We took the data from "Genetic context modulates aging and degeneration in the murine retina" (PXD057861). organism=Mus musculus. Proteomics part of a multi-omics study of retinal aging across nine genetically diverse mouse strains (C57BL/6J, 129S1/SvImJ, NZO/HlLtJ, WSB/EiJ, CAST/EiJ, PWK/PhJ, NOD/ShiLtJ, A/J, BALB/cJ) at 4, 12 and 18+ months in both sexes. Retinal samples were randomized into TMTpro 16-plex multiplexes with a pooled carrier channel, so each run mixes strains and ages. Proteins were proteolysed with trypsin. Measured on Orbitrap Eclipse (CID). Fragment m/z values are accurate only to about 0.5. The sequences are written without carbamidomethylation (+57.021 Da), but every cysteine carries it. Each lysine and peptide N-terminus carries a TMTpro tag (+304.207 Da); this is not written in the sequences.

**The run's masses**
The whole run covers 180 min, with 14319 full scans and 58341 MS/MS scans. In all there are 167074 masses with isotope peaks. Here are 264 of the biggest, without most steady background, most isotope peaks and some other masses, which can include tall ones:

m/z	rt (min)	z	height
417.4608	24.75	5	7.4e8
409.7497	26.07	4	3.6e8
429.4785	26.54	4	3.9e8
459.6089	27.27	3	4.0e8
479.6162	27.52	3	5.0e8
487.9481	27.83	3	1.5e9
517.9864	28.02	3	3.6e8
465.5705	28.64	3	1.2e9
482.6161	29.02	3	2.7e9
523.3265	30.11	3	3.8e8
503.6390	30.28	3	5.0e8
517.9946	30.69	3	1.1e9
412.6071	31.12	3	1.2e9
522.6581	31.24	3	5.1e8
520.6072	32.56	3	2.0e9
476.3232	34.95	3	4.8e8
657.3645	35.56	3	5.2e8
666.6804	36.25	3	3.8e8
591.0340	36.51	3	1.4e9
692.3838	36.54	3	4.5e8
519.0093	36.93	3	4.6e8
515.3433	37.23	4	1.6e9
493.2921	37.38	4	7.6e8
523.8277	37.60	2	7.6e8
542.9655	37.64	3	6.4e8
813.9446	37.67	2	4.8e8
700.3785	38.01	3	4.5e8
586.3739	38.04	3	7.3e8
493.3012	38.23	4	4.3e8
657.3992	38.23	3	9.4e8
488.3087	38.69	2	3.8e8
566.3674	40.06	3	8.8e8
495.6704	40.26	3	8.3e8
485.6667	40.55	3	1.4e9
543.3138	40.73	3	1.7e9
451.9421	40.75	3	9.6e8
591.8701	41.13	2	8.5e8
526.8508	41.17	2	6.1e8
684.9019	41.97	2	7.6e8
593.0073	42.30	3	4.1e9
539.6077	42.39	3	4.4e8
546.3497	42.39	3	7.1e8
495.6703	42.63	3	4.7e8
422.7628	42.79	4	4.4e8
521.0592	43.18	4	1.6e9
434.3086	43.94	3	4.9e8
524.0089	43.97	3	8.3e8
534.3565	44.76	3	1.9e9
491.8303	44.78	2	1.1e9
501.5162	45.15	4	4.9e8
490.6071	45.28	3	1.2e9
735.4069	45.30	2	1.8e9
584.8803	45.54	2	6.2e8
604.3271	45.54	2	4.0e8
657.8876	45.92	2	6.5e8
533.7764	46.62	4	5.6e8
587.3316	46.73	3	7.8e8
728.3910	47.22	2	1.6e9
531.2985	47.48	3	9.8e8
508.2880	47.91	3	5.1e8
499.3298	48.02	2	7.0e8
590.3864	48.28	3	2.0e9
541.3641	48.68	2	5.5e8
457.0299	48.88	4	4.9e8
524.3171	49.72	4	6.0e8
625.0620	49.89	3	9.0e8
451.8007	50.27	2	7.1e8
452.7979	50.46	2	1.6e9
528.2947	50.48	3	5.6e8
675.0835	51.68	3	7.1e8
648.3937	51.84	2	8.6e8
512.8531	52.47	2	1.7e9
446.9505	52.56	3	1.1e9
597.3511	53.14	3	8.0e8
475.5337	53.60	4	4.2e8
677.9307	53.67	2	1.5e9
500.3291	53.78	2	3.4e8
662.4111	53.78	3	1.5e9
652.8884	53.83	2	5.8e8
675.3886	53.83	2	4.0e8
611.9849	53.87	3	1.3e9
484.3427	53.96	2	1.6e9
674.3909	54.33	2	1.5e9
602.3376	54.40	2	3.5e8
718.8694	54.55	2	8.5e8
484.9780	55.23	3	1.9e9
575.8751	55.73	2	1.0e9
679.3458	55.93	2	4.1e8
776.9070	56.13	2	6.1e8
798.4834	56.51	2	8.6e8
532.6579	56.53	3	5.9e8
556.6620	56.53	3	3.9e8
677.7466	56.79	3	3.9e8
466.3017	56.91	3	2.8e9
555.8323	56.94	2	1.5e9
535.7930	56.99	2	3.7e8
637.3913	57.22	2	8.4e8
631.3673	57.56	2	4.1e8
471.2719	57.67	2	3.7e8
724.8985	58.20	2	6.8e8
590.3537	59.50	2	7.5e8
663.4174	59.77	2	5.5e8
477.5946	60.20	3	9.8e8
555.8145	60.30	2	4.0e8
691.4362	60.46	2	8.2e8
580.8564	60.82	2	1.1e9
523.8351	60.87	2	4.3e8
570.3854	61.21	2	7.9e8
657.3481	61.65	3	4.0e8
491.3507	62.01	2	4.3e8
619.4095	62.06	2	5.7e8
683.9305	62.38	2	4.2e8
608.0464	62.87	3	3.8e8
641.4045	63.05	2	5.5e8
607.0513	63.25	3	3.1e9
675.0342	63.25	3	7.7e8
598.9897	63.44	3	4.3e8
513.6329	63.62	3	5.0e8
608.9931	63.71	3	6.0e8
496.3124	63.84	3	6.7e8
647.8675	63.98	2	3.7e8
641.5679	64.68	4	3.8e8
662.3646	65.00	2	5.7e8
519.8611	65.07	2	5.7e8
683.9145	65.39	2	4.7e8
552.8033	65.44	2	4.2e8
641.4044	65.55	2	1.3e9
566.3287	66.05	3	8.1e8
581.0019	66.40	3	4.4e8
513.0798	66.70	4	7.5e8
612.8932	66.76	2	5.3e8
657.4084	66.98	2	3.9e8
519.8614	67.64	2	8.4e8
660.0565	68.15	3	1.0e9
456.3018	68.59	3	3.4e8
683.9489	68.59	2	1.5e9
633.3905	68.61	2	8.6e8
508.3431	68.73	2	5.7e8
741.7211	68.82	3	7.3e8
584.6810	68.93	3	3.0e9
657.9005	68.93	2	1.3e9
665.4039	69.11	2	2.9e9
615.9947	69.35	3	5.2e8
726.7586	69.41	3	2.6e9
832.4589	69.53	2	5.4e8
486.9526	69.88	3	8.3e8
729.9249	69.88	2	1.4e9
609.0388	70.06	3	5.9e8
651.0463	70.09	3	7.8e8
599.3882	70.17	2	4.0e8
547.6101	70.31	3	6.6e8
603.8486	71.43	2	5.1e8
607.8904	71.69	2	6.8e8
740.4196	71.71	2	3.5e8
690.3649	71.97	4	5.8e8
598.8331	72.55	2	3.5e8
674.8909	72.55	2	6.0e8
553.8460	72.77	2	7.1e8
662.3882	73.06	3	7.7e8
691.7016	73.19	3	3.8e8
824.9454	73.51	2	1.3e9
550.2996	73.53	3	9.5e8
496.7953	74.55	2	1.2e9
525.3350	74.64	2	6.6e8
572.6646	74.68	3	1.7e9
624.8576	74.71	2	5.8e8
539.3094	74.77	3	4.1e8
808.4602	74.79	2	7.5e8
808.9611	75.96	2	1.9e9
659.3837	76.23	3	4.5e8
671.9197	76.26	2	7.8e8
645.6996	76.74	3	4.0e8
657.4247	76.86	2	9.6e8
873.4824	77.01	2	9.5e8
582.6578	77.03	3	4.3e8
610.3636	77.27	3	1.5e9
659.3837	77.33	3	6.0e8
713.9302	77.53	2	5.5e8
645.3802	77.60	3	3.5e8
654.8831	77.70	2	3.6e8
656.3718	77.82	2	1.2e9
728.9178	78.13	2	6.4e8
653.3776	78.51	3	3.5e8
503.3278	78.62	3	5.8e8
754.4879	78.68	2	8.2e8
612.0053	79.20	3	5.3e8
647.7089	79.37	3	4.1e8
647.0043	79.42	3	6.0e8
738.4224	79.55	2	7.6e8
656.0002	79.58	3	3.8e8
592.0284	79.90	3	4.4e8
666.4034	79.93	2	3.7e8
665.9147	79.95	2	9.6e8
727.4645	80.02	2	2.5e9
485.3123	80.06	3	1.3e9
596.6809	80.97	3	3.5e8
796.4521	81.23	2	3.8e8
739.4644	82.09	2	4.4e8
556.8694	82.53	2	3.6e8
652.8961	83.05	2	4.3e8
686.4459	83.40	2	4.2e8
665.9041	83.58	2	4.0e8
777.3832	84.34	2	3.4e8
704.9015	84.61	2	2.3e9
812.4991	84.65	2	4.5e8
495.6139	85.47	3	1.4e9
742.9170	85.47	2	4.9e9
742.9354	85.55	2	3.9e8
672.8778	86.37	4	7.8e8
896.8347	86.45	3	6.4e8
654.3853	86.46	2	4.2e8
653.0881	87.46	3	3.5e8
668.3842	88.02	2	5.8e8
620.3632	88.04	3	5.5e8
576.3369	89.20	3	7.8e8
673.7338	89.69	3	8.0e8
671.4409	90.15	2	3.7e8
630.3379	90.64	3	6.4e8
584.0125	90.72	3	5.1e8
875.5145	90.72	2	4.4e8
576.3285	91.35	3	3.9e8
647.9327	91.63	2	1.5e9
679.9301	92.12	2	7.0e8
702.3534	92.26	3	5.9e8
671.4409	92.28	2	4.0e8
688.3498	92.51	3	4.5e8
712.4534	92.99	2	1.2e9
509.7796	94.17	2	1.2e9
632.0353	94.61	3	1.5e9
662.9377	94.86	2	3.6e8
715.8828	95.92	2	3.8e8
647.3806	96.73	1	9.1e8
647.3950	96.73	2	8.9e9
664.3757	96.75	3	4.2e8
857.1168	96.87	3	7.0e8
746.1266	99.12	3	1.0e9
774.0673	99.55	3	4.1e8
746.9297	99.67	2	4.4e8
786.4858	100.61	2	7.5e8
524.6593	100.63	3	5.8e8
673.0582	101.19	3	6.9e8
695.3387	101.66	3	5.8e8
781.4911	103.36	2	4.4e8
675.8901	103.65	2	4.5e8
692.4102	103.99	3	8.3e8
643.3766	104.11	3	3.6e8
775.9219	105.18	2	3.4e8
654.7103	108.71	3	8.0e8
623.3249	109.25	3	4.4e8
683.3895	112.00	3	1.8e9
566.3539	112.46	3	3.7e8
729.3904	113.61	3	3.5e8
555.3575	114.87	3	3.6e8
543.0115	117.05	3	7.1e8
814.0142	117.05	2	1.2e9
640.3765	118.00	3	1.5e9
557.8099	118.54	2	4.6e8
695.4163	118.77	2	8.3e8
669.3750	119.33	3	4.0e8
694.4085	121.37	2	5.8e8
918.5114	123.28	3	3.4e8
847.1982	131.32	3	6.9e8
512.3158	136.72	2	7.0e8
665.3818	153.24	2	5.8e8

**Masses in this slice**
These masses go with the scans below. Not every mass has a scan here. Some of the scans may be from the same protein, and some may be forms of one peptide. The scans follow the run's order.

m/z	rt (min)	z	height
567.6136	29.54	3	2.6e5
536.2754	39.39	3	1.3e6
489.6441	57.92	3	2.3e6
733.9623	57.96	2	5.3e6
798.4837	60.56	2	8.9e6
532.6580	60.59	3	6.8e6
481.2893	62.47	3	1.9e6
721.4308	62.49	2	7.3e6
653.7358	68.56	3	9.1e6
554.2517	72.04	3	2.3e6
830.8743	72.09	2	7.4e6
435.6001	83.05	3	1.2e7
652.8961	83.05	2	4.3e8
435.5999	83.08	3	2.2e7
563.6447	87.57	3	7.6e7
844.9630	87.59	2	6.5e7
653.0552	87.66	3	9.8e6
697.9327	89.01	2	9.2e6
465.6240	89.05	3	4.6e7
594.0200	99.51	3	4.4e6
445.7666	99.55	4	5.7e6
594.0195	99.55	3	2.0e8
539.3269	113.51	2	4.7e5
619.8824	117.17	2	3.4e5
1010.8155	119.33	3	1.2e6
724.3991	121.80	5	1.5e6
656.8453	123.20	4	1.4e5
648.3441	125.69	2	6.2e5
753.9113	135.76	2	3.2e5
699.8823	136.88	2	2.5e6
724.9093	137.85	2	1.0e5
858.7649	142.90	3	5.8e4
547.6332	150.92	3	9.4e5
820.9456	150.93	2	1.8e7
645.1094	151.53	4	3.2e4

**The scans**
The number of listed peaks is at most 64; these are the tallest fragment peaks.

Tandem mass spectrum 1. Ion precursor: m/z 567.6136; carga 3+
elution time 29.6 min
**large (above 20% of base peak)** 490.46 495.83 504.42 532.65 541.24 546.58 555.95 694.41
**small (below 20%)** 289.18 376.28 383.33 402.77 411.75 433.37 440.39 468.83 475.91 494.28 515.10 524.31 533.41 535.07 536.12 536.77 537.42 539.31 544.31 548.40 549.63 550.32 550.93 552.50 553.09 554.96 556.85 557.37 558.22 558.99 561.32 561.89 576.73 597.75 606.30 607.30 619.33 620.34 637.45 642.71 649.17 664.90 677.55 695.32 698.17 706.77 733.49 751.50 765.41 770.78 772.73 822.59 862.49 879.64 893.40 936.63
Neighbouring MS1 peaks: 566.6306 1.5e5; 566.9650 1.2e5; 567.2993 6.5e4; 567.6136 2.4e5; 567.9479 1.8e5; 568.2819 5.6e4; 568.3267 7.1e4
Peptide call: QSSGSANAGFNSNR
How sure: very strong
Source protein: ATP-dependent RNA helicase DDX3Y (Ddx3y, Q62095)
Identified fragments: 289.18 (y2), 376.28 (y3), 383.33 (y7++), 433.37 (b1), 440.39 (y8++), 468.83 (b7++), 475.91 (y9++), 490.46 (y4), 504.42 (b8++), 532.65 (b9++), 606.30 (b10++), 637.45 (y5), 694.41 (y6), 695.32 (y6 isotope), 733.49 (b5-H2O), 751.50 (b5), 765.41 (y7), 822.59 (b6), 879.64 (y8), 936.63 (b7)

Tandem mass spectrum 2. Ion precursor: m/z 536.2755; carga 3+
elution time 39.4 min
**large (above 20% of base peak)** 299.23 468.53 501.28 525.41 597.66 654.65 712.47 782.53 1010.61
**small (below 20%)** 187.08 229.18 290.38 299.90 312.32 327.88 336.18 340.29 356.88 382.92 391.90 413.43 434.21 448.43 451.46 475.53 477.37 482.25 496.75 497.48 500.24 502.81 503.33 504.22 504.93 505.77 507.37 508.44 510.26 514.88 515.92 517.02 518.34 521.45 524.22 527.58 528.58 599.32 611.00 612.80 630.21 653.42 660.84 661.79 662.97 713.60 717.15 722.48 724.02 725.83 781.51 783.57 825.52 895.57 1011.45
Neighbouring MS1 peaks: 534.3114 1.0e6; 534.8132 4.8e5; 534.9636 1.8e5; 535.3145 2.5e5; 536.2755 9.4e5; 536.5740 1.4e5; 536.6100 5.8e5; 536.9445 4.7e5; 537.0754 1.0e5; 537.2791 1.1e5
Peptide call: YGEQIDPSTHR
How sure: very strong
Source protein: Protein canopy homolog 2 (Cnpy2, Q9QXT0)
Identified fragments: 299.23 (y5++), 312.32 (y2), 327.88 (b3++), 356.88 (y6++), 391.90 (b4++), 413.43 (y3 or y7++), 448.43 (b5++), 468.53 (b1 or y8-H2O++), 477.37 (y8++), 500.24 (y4), 507.37 (b2-H2O), 525.41 (b2), 597.66 (b8++ or y5), 654.65 (b3), 712.47 (y6), 713.60 (y6 isotope), 717.15 (b10++), 782.53 (b4), 783.57 (b4 isotope), 825.52 (y7), 895.57 (b5), 1010.61 (b6), 1011.45 (b6 isotope)

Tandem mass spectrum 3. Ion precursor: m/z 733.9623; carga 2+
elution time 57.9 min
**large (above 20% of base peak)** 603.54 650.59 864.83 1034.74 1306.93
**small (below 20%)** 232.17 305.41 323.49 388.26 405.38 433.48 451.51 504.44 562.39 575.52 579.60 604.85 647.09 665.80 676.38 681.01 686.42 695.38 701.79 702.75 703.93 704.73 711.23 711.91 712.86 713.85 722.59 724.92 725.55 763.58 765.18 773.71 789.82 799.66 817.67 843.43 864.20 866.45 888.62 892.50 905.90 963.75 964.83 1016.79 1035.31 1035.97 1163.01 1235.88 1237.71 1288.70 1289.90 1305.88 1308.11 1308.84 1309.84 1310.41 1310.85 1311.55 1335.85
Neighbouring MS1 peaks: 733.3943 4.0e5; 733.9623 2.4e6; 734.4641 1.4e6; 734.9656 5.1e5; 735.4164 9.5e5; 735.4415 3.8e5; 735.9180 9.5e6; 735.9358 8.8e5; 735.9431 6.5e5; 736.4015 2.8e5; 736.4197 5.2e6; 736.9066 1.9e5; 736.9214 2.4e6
Peptide call: QAVTLAQK
How sure: very strong
Source protein: Succinate--CoA ligase [ADP-forming] subunit beta, mitochondrial (Sucla2, Q9Z2I9)
Identified fragments: 405.38 (a1), 433.48 (b1 or y1-H2O), 451.51 (y1), 504.44 (b2), 575.52 (a3), 579.60 (y2), 603.54 (b3), 650.59 (y3), 704.73 (b4), 763.58 (y4), 799.66 (b5-H2O), 817.67 (b5), 864.83 (y5), 888.62 (b6), 963.75 (y6), 964.83 (y6 isotope), 1016.79 (b7), 1034.74 (y7)

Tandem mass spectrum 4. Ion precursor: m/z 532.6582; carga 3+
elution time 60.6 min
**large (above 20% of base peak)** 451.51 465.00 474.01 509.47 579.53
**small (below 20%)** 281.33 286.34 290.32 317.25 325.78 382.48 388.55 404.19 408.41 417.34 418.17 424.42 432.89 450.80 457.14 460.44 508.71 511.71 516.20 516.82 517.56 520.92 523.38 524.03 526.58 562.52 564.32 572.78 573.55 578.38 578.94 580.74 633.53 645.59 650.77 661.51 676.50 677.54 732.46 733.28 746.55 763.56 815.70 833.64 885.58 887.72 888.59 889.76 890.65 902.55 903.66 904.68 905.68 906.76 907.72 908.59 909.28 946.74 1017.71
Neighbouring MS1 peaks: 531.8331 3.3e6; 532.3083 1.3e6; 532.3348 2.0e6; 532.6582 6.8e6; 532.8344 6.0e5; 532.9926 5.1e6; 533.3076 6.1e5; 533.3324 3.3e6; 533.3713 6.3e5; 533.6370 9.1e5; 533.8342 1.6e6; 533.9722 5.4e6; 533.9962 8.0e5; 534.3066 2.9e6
Compared with scan 3, this peptide measures about 129.04 Da heavier. Shared peaks include that scan's y1, y2, y3 and y4. Moved by the same mass: scan 3's b3 to 732.46 (b4 here), b4 to 833.64 (b5 here), b5 to 946.74 (b6 here), b6 to 1017.71 (b7 here).
Peptide call: EQAVTLAQK
How sure: very strong
Source protein: Succinate--CoA ligase [ADP-forming] subunit beta, mitochondrial (Sucla2, Q9Z2I9)
Identified fragments: 290.32 (y2++), 382.48 (y4++), 408.41 (b5-H2O++), 417.34 (b5++), 432.89 (y5++), 451.51 (y1), 465.00 (b6-H2O++), 474.01 (b6++), 509.47 (b7++), 579.53 (y2), 650.77 (y3), 732.46 (b4), 733.28 (b4 isotope), 763.56 (y4), 815.70 (b5-H2O), 833.64 (b5), 946.74 (b6), 1017.71 (b7)

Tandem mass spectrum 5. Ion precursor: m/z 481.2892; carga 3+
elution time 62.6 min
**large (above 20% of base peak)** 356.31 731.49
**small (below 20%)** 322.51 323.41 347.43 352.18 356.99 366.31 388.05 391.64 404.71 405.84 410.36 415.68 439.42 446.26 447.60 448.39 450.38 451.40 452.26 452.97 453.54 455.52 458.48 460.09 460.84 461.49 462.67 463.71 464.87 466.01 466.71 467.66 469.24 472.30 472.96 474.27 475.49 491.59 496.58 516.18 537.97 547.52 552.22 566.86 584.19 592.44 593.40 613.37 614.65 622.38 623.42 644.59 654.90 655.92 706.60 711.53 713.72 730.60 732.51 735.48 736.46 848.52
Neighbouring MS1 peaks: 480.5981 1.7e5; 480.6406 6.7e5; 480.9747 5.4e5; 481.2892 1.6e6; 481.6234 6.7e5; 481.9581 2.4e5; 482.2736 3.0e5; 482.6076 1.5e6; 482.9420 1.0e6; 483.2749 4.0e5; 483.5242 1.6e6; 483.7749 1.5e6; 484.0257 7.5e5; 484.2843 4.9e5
Peptide call: IEPSPYK
How sure: strong
Source protein: Transmembrane 9 superfamily member 2 (Tm9sf2, P58021)
Identified fragments: 356.31 (y3++), 366.31 (b4++), 405.84 (b5-H2O++), 439.42 (y5-H2O++), 448.39 (y5++), 451.40 (y1), 452.26 (y1 isotope), 475.49 (prec-H2O+++), 547.52 (b2), 614.65 (y2), 711.53 (y3), 731.49 (b4), 732.51 (b4 isotope)

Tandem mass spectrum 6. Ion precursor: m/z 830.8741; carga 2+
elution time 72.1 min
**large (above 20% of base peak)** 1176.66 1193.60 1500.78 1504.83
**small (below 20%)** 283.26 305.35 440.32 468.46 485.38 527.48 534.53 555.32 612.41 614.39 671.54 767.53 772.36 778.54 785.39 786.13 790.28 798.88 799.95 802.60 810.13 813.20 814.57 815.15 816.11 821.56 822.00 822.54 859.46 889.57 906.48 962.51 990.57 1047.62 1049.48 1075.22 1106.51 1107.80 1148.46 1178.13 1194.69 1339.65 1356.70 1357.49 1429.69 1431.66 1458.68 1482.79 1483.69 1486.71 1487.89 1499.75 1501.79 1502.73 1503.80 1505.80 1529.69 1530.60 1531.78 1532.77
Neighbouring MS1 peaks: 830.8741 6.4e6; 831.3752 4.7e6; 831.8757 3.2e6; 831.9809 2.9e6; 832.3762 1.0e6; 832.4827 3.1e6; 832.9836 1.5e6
Peptide call: YSGCSMGEYFR
How sure: very strong
Source protein: ATP synthase F(1) complex subunit alpha, mitochondrial (Atp5f1a, Q03265)
Identified fragments: 305.35 (y2-NH3), 440.32 (a1), 468.46 (b1), 485.38 (y3), 527.48 (a2), 555.32 (b2), 612.41 (b3), 614.39 (y4), 671.54 (y5), 772.36 (b4), 785.39 (y6-NH3), 822.00 (prec-H2O++), 859.46 (b5), 889.57 (y7), 962.51 (a6), 990.57 (b6), 1047.62 (b7), 1049.48 (y8), 1106.51 (y9), 1176.66 (b8), 1193.60 (y10), 1194.69 (y10 isotope), 1339.65 (b9), 1486.71 (b10), 1487.89 (b10 isotope)

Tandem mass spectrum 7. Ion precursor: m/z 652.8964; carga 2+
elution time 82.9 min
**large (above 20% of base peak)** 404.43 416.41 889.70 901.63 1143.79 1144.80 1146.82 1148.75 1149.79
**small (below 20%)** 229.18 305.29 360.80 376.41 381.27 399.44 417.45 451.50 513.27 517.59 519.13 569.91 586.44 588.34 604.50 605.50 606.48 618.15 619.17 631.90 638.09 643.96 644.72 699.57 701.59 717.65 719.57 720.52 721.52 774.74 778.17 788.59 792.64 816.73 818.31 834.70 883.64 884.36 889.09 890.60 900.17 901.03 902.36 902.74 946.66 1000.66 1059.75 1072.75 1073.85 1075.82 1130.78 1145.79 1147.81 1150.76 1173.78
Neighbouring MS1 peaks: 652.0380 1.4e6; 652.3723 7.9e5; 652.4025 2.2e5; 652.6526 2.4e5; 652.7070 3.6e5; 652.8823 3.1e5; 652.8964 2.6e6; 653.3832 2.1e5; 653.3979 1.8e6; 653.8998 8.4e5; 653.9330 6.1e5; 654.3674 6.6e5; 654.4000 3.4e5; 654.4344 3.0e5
Peptide call: VLSIGDGIAR
How sure: very strong
Source protein: ATP synthase F(1) complex subunit alpha, mitochondrial (Atp5f1a, Q03265)
Identified fragments: 229.18 (y2-NH3), 376.41 (a1), 399.44 (y4-NH3), 404.43 (b1), 416.41 (y4), 417.45 (y4 isotope), 451.50 (y9++), 517.59 (b2), 586.44 (b3-H2O), 588.34 (y6), 604.50 (b3), 643.96 (prec-H2O++), 699.57 (b4-H2O), 701.59 (y7), 717.65 (b4), 774.74 (b5), 788.59 (y8), 883.64 (y9-H2O), 889.70 (b6), 890.60 (b6 isotope), 901.63 (y9), 946.66 (b7), 1059.75 (b8), 1130.78 (b9)

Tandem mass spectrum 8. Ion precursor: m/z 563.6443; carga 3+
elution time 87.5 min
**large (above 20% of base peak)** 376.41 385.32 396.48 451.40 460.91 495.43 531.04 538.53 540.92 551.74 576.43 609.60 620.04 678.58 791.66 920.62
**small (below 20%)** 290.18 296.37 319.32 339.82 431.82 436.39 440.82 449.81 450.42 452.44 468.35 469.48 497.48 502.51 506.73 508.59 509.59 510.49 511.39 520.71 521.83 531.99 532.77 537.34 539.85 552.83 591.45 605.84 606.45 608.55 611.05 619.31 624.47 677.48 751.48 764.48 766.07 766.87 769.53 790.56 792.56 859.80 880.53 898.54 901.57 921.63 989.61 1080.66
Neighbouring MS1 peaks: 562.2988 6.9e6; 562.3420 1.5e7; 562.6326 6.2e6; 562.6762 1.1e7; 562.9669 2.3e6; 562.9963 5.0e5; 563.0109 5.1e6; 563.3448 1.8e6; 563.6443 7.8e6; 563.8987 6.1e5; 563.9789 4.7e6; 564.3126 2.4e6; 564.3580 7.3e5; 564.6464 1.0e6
Peptide call: MELLECASK
How sure: very strong
Source protein: Retinoschisin (Rs1, Q9Z1L4)
Identified fragments: 376.41 (y4-H2O++), 385.32 (y4++), 396.48 (b4++), 436.39 (b1), 440.82 (y5-H2O++), 449.81 (y5++), 451.40 (y1), 452.44 (y1 isotope), 460.91 (b5++), 538.53 (y2), 540.92 (b6++), 576.43 (b7++), 591.45 (y3-H2O), 609.60 (y3), 620.04 (b8++), 678.58 (b3), 769.53 (y4), 791.66 (b4), 792.56 (b4 isotope), 898.54 (y5), 920.62 (b5), 921.63 (b5 isotope), 1080.66 (b6)

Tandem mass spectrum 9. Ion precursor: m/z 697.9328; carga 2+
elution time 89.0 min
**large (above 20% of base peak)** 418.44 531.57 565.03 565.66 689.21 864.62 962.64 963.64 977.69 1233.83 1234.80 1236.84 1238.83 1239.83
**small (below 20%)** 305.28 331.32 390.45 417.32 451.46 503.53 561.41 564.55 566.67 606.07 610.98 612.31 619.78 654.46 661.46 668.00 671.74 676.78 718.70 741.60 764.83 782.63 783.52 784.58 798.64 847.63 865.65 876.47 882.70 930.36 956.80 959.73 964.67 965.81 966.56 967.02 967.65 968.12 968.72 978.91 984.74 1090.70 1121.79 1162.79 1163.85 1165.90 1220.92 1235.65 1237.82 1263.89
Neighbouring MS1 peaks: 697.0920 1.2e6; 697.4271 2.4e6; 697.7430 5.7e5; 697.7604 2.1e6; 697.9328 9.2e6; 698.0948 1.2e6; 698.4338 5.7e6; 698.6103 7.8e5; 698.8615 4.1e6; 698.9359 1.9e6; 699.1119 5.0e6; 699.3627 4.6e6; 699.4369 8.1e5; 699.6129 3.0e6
Peptide call: LIPLGWHVR
How sure: very strong
Source protein: Retinoschisin (Rs1, Q9Z1L4)
Identified fragments: 390.45 (a1), 418.44 (b1), 503.53 (a2), 531.57 (b2), 561.41 (b7++), 610.98 (b8++), 654.46 (y5), 689.21 (prec-H2O++), 741.60 (b4), 798.64 (b5), 847.63 (y7-NH3), 864.62 (y7), 865.65 (y7 isotope), 959.73 (y8-H2O), 977.69 (y8), 984.74 (b6), 1121.79 (b7), 1220.92 (b8)

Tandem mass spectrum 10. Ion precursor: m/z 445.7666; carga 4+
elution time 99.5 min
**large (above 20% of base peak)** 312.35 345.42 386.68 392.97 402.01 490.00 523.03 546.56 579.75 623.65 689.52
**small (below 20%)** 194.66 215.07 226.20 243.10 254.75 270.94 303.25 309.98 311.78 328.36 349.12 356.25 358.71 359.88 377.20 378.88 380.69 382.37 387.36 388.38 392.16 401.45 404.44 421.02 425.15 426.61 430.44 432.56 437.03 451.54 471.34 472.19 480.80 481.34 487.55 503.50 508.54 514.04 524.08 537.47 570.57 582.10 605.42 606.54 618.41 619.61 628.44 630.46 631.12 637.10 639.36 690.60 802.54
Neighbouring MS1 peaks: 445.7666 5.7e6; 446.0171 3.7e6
Peptide call: VVDALGNAIDGK
How sure: very strong
Source protein: ATP synthase F(1) complex subunit alpha, mitochondrial (Atp5f1a, Q03265)
Identified fragments: 254.75 (y2++), 312.35 (y3++), 345.42 (b4++), 402.01 (b5++), 404.44 (b1), 451.54 (y1), 487.55 (b7++), 490.00 (y7++), 503.50 (b2), 508.54 (y2), 523.03 (b8++), 537.47 (y8-H2O++), 546.56 (y8++), 579.75 (b9++), 582.10 (y9++), 605.42 (y3-H2O), 618.41 (b3), 623.65 (y3), 637.10 (b10++), 689.52 (b4), 690.60 (b4 isotope), 802.54 (b5)

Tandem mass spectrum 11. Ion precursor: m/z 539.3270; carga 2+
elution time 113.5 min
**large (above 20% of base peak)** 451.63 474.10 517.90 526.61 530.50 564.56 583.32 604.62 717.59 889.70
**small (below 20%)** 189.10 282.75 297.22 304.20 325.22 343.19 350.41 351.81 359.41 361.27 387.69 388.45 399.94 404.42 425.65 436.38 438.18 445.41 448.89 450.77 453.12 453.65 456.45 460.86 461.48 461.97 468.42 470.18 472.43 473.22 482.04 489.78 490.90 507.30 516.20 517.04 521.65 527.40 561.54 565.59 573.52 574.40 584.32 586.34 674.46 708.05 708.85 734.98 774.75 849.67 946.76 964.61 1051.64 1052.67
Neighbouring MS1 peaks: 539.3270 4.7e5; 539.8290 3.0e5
Compared with scan 7, this peptide measures about 227.14 Da lighter. The peaks in common include scan 7's b1, b3, b4, b5, b6 and b7. Shifted by that mass: that scan's y4 to 189.10 (y2 here), y6 to 361.27 (y4 here), y7 to 474.10 (y5 here), y8 to 561.54 (y6 here), y9 to 674.46 (y7 here).
Peptide call: VLSIGDGI
How sure: very strong
Source protein: ATP synthase F(1) complex subunit alpha, mitochondrial (Atp5f1a, Q03265)
Identified fragments: 189.10 (y2), 304.20 (y3), 343.19 (y4-H2O), 361.27 (y4), 404.42 (b1), 456.45 (y5-H2O), 474.10 (y5), 530.50 (prec-H2O++), 561.54 (y6), 604.62 (b3), 674.46 (y7), 717.59 (b4), 774.75 (b5), 889.70 (b6), 946.76 (b7)

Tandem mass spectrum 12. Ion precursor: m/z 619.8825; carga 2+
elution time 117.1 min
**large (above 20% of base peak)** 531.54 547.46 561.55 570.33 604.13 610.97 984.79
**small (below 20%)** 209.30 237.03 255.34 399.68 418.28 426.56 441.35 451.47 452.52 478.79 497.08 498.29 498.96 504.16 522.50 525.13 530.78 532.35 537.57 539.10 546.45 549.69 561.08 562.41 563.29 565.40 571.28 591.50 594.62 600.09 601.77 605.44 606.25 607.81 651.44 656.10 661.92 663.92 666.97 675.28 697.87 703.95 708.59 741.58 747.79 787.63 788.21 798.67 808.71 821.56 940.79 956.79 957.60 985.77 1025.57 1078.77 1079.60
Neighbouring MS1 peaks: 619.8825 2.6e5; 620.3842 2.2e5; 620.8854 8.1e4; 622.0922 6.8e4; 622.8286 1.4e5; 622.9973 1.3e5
Against scan 9, this peptide measures about 156.10 Da lighter. The peaks in common include scan 9's b1, b2, b4, b5, b6 and b7++. Shifted by that mass: scan 9's y7 to 708.59 (y6 here), y8 to 821.56 (y7 here).
Peptide call: LIPLGWHV
How sure: very strong
Source protein: Retinoschisin (Rs1, Q9Z1L4)
Identified fragments: 255.34 (y2), 418.28 (b1), 441.35 (y3), 531.54 (b2), 532.35 (b2 isotope), 561.55 (b7++), 610.97 (prec-H2O++), 708.59 (y6), 741.58 (b4), 798.67 (b5), 821.56 (y7), 956.79 (a6), 984.79 (b6), 985.77 (b6 isotope)

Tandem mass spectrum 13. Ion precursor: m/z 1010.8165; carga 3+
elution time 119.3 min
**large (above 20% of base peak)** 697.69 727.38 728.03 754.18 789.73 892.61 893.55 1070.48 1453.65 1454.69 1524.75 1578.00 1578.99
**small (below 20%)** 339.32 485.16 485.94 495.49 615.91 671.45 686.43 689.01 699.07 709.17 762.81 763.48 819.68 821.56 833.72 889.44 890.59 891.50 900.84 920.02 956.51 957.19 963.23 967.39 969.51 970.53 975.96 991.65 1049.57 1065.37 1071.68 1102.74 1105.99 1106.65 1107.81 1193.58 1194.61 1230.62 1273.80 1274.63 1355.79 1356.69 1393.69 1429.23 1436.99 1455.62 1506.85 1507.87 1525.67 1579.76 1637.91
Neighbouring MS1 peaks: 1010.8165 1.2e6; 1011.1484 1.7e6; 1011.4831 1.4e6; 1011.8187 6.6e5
Compared with scan 6, the neutral mass is about 1369.69 Da heavier. The peaks in common include scan 6's y5, y7, y8, y9 and y10.
Peptide call: ATASDAAPLQYLAPYSGCSMGEYFR
How sure: very strong
Source protein: ATP synthase F(1) complex subunit alpha, mitochondrial (Atp5f1a, Q03265)
Identified fragments: 615.91 (b10++), 671.45 (y5), 697.69 (b11++), 727.38 (y12++), 754.18 (b12++), 762.81 (y13++), 789.73 (b13++), 819.68 (y14++), 821.56 (b6), 889.44 (y7), 890.59 (y7 isotope), 892.61 (b7), 893.55 (b7 isotope), 963.23 (b16++), 991.65 (b17++), 1049.57 (y8), 1070.48 (y18++), 1102.74 (b9), 1106.65 (y9), 1193.58 (y10), 1194.61 (y10 isotope), 1273.80 (b22++), 1453.65 (y12), 1454.69 (y12 isotope), 1506.85 (b12), 1507.87 (b12 isotope), 1524.75 (y13), 1525.67 (y13 isotope), 1578.00 (b13), 1578.99 (b13 isotope), 1637.91 (y14)

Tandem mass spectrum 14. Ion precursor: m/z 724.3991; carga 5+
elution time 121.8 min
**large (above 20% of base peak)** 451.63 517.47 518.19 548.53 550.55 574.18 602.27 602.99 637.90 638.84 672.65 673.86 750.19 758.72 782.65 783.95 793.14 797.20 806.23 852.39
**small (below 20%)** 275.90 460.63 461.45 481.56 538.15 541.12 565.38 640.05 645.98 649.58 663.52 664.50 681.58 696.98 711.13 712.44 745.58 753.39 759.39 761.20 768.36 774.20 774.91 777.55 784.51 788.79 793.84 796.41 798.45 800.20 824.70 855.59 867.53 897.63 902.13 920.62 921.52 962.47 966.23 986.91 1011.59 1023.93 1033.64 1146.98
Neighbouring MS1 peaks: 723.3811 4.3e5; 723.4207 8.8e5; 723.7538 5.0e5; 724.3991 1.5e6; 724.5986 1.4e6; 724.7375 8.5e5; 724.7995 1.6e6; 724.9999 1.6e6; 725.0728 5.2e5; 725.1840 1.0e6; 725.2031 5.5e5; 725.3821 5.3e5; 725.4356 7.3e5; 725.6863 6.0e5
Peptide call: SFQGPVLIGSAQGGVNIEDVAAENPEAIVK
How sure: strong
Source protein: Succinate--CoA ligase [ADP-forming] subunit beta, mitochondrial (Sucla2, Q9Z2I9)
Identified fragments: 275.90 (y2++), 550.55 (y2), 602.27 (y8++ or b9++), 637.90 (y9++), 663.52 (y3), 745.58 (b12++), 852.39 (b15++), 920.62 (b6), 1033.64 (b7)

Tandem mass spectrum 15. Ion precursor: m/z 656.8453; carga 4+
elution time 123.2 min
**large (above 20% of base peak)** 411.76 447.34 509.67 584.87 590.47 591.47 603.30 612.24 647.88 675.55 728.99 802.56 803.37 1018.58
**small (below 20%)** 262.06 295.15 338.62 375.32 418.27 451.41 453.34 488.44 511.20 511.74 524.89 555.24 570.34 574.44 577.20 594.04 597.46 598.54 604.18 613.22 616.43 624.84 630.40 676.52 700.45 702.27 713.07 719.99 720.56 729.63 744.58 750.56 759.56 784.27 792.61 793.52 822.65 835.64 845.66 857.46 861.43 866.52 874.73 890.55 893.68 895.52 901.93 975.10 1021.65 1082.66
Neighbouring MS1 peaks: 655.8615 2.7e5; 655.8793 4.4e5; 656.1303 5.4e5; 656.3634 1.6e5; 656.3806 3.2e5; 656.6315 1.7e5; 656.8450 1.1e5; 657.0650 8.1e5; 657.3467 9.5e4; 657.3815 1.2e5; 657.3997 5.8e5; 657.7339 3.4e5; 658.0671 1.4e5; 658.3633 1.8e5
Peptide call: EVAAFAQFGS[Dehydrated]DLDAATQQLLSR
How sure: weak
Other candidates: EVAAFAQFGSDLD[Dehydrated]AATQQLLSR - very weak; EVAAFAQFGSD[Dehydrated]LDAATQQLLSR - very weak
The site of the modification is ambiguous.
Source protein: ATP synthase F(1) complex subunit alpha, mitochondrial (Atp5f1a, Q03265)
Identified fragments (first sequence): 262.06 (y2), 375.32 (y3), 447.34 (b6++), 488.44 (y4), 616.43 (y5), 675.55 (b4), 676.52 (b4 isotope), 700.45 (y13++), 728.99 (y14++), 744.58 (y6), 802.56 (y15++), 822.65 (b5), 845.66 (y7), 866.52 (y16++), 890.55 (b15++), 893.68 (b6), 901.93 (y17++), 1021.65 (b7)

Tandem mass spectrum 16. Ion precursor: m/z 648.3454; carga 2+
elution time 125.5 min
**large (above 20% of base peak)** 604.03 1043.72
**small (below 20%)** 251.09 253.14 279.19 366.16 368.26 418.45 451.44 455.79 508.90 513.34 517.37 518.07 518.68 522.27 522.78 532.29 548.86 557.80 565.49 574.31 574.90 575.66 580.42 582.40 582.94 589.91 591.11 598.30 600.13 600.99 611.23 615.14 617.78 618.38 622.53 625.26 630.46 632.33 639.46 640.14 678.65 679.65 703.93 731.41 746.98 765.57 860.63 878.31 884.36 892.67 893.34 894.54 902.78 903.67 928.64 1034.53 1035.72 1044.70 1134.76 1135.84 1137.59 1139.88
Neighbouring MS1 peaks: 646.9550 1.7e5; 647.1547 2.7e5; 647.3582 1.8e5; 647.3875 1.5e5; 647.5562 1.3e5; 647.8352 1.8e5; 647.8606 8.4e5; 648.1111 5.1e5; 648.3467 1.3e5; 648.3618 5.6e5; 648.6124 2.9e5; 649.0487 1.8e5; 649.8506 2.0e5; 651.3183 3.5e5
Peptide call: LFLSYDYA
How sure: very strong
Source protein: Prenylcysteine oxidase 1 (Pcyox1, Q9CQF9)
Identified fragments: 253.14 (y2), 368.26 (y3), 418.45 (b1), 513.34 (y4-H2O), 565.49 (b2), 618.38 (y5), 639.46 (prec-H2O++), 678.65 (b3), 679.65 (b3 isotope), 731.41 (y6), 765.57 (b4), 928.64 (b5), 1043.72 (b6), 1044.70 (b6 isotope)

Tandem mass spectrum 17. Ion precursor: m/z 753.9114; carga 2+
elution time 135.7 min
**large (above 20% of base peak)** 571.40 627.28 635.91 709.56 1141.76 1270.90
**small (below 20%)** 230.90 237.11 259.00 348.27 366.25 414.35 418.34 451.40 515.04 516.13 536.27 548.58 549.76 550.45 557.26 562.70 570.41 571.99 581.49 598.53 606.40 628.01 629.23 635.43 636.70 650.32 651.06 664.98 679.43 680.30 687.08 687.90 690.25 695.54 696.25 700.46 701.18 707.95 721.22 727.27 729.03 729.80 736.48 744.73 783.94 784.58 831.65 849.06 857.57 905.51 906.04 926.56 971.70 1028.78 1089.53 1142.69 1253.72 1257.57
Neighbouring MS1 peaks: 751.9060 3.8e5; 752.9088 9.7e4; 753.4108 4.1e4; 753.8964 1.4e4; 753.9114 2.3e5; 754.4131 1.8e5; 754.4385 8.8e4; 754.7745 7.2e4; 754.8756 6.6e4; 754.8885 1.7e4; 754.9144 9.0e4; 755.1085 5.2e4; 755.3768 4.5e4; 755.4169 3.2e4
Peptide call: LYYLNGIEFA
How sure: very strong
Source protein: Prenylcysteine oxidase 1 (Pcyox1, Q9CQF9)
Identified fragments: 237.11 (y2), 348.27 (y3-H2O), 366.25 (y3), 418.34 (b1), 536.27 (y5), 581.49 (b2), 650.32 (y6), 744.73 (b3), 857.57 (b4), 926.56 (y8), 971.70 (b5), 1028.78 (b6), 1089.53 (y9), 1141.76 (b7), 1142.69 (b7 isotope), 1253.72 (b8-NH3), 1270.90 (b8)

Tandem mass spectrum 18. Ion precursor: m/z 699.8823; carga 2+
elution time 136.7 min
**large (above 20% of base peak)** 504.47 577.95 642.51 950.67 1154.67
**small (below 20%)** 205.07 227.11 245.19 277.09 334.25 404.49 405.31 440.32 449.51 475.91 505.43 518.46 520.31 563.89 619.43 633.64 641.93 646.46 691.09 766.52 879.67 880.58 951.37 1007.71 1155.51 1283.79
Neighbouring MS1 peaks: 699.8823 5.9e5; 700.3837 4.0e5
Peptide call: VTNFLAGFEP
How sure: very strong
Source protein: ATP synthase F(1) complex subunit alpha, mitochondrial (Atp5f1a, Q03265)
Identified fragments: 227.11 (y2-H2O), 245.19 (y2), 404.49 (b1), 520.31 (y5), 619.43 (b3), 766.52 (b4), 879.67 (b5), 880.58 (b5 isotope), 950.67 (b6), 1007.71 (b7), 1154.67 (b8), 1155.51 (b8 isotope), 1283.79 (b9)

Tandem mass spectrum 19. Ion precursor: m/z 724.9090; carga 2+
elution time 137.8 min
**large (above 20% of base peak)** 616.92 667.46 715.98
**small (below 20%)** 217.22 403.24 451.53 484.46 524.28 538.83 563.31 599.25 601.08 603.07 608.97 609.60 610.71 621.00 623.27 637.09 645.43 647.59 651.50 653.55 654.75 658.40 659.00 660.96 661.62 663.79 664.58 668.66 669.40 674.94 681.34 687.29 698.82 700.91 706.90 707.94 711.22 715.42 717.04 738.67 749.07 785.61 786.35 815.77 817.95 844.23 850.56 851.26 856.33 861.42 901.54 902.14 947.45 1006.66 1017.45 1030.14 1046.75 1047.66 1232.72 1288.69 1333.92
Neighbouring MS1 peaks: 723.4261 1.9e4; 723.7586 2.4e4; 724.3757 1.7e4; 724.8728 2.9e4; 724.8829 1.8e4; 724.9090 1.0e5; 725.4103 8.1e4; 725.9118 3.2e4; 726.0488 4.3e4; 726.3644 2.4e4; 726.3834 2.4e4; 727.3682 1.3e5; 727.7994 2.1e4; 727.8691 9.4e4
Peptide call: LFVGEPVWTP
How sure: very strong
Source protein: Acireductone dioxygenase (Adi1, Q99JT9)
Identified fragments: 217.22 (y2), 403.24 (y3), 664.58 (b3), 715.98 (prec-H2O++), 785.61 (y7), 850.56 (b5), 1046.75 (b7), 1047.66 (b7 isotope), 1232.72 (b8), 1333.92 (b9)

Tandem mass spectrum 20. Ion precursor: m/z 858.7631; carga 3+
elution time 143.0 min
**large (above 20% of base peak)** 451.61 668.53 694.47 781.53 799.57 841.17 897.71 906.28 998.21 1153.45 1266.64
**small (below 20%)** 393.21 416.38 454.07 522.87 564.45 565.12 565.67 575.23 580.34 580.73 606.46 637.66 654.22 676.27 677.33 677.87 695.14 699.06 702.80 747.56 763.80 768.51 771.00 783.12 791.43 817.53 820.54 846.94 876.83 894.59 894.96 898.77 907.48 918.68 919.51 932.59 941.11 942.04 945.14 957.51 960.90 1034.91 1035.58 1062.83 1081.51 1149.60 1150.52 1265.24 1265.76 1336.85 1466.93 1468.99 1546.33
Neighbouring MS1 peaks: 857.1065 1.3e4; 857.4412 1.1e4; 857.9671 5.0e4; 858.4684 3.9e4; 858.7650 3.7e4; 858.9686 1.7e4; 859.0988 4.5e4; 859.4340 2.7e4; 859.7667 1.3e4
Peptide call: GGWDSVQDWMDVLSGGEK
How sure: very strong
Source protein: ATP-binding cassette sub-family D member 3 (Abcd3, P55096)
Identified fragments: 451.61 (y1), 580.34 (y2), 637.66 (y3), 668.53 (b9++), 694.47 (y4), 771.00 (y11++), 781.53 (y5), 791.43 (b11++), 841.17 (b12++), 894.59 (y6), 897.71 (b13++), 941.11 (b14++), 998.21 (b16++), 1062.83 (b17++), 1149.60 (b8), 1466.93 (b10)

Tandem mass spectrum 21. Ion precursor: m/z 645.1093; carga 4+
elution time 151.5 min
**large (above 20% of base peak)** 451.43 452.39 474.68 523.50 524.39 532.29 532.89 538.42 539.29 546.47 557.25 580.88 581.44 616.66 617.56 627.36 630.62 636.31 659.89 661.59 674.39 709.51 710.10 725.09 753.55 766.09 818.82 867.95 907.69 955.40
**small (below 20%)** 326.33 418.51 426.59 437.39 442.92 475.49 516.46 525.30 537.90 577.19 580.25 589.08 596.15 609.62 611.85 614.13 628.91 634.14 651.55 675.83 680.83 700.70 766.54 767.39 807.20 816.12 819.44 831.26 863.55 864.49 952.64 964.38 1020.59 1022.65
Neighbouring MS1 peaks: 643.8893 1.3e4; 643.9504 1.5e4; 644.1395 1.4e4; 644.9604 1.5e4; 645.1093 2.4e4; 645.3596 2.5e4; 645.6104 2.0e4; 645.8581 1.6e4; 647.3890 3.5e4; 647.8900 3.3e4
Peptide call: NNAASEGVLASFFNSLLSK
How sure: very strong
Source protein: Cytoplasmic dynein 1 light intermediate chain 2 (Dync1li2, Q6PDL0)
Identified fragments: 451.43 (y1), 538.42 (y2), 580.88 (b9++), 616.66 (b10++), 630.62 (y8++), 651.55 (y3), 659.89 (b11++), 709.51 (y10++), 766.09 (y11++), 907.69 (b15++), 964.38 (b16++), 1020.59 (b17++)

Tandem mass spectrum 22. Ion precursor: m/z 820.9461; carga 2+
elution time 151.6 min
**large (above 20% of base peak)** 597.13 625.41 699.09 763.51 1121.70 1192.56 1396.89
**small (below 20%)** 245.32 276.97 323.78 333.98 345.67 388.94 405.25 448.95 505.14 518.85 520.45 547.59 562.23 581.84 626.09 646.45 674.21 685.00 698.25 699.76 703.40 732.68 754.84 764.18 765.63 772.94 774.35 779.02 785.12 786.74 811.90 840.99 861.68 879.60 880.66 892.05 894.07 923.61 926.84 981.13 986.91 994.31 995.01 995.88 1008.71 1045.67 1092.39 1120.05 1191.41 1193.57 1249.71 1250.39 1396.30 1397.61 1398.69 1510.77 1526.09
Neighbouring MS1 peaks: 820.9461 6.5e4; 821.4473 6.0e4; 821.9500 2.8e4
Against scan 18, this peptide measures about 242.13 Da heavier. The peaks in common include that scan's y2 and y5. Moved by the same mass: that scan's b3 to 861.68 (b5 here), b4 to 1008.71 (b6 here), b5 to 1121.70 (b7 here), b6 to 1192.56 (b8 here), b8 to 1396.89 (b10 here).
Peptide call: EIVTNFLAGFEP
How sure: very strong
Source protein: ATP synthase F(1) complex subunit alpha, mitochondrial (Atp5f1a, Q03265)
Identified fragments: 245.32 (y2), 520.45 (y5), 547.59 (b2), 861.68 (b5), 1008.71 (b6), 1121.70 (b7), 1192.56 (b8), 1193.57 (b8 isotope), 1396.89 (b10), 1526.09 (b11)

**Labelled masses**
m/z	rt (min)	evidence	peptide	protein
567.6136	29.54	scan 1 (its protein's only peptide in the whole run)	QSSGSANAGFNSNR	Ddx3y (rests on one peptide)
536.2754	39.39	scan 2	YGEQIDPSTHR	Cnpy2
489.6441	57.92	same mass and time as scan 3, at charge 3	QAVTLAQK	Sucla2
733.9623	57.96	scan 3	QAVTLAQK	Sucla2
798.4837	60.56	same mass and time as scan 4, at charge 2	EQAVTLAQK	Sucla2
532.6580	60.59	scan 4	EQAVTLAQK	Sucla2
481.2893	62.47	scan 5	IEPSPYK	Tm9sf2
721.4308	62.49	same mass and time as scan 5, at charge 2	IEPSPYK	Tm9sf2
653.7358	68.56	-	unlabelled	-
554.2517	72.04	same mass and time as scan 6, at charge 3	YSGCSMGEYFR	Atp5f1a
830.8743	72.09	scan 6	YSGCSMGEYFR	Atp5f1a
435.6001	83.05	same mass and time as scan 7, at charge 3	VLSIGDGIAR	Atp5f1a
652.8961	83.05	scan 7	VLSIGDGIAR	Atp5f1a
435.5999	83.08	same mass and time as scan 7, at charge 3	VLSIGDGIAR	Atp5f1a
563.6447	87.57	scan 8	MELLECASK	Rs1
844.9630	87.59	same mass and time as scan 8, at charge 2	MELLECASK	Rs1
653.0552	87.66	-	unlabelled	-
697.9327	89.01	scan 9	LIPLGWHVR	Rs1
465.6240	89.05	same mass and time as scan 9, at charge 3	LIPLGWHVR	Rs1
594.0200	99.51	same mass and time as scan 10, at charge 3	VVDALGNAIDGK	Atp5f1a
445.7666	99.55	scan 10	VVDALGNAIDGK	Atp5f1a
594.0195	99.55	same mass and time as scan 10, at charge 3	VVDALGNAIDGK	Atp5f1a
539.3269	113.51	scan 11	VLSIGDGI	Atp5f1a
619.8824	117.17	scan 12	LIPLGWHV	Rs1
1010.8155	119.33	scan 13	ATASDAAPLQYLAPYSGCSMGEYFR	Atp5f1a
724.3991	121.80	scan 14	SFQGPVLIGSAQGGVNIEDVAAENPEAIVK	Sucla2
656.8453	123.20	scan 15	EVAAFAQFGS[Dehydrated]DLDAATQQLLSR (site uncertain)	Atp5f1a
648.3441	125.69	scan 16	LFLSYDYA	Pcyox1
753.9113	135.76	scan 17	LYYLNGIEFA	Pcyox1
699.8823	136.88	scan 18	VTNFLAGFEP	Atp5f1a
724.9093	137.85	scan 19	LFVGEPVWTP	Adi1
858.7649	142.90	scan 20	GGWDSVQDWMDVLSGGEK	Abcd3
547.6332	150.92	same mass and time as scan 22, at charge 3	EIVTNFLAGFEP	Atp5f1a
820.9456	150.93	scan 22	EIVTNFLAGFEP	Atp5f1a
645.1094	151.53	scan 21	NNAASEGVLASFFNSLLSK	Dync1li2

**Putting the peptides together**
- Scans 3, 4 and 14: 3 peptides of Succinate--CoA ligase [ADP-forming] subunit beta, mitochondrial (Sucla2, Q9Z2I9). These scans cover residues 176-205 and 217-225 of its 463 residues.
- Scans 6, 7, 10, 11, 13, 15, 18 and 22: 8 peptides of ATP synthase F(1) complex subunit alpha, mitochondrial (Atp5f1a, Q03265). These scans cover residues 74-83, 150-161, 277-301, 442-463 and 542-553 of its 553 residues.
- Scans 8, 9 and 12: 3 peptides of Retinoschisin (Rs1, Q9Z1L4). These scans cover residues 201-209 and 214-222 of its 224 residues.
- Scans 16 and 17: 2 peptides of Prenylcysteine oxidase 1 (Pcyox1, Q9CQF9). These scans cover residues 421-428 and 454-463 of its 505 residues.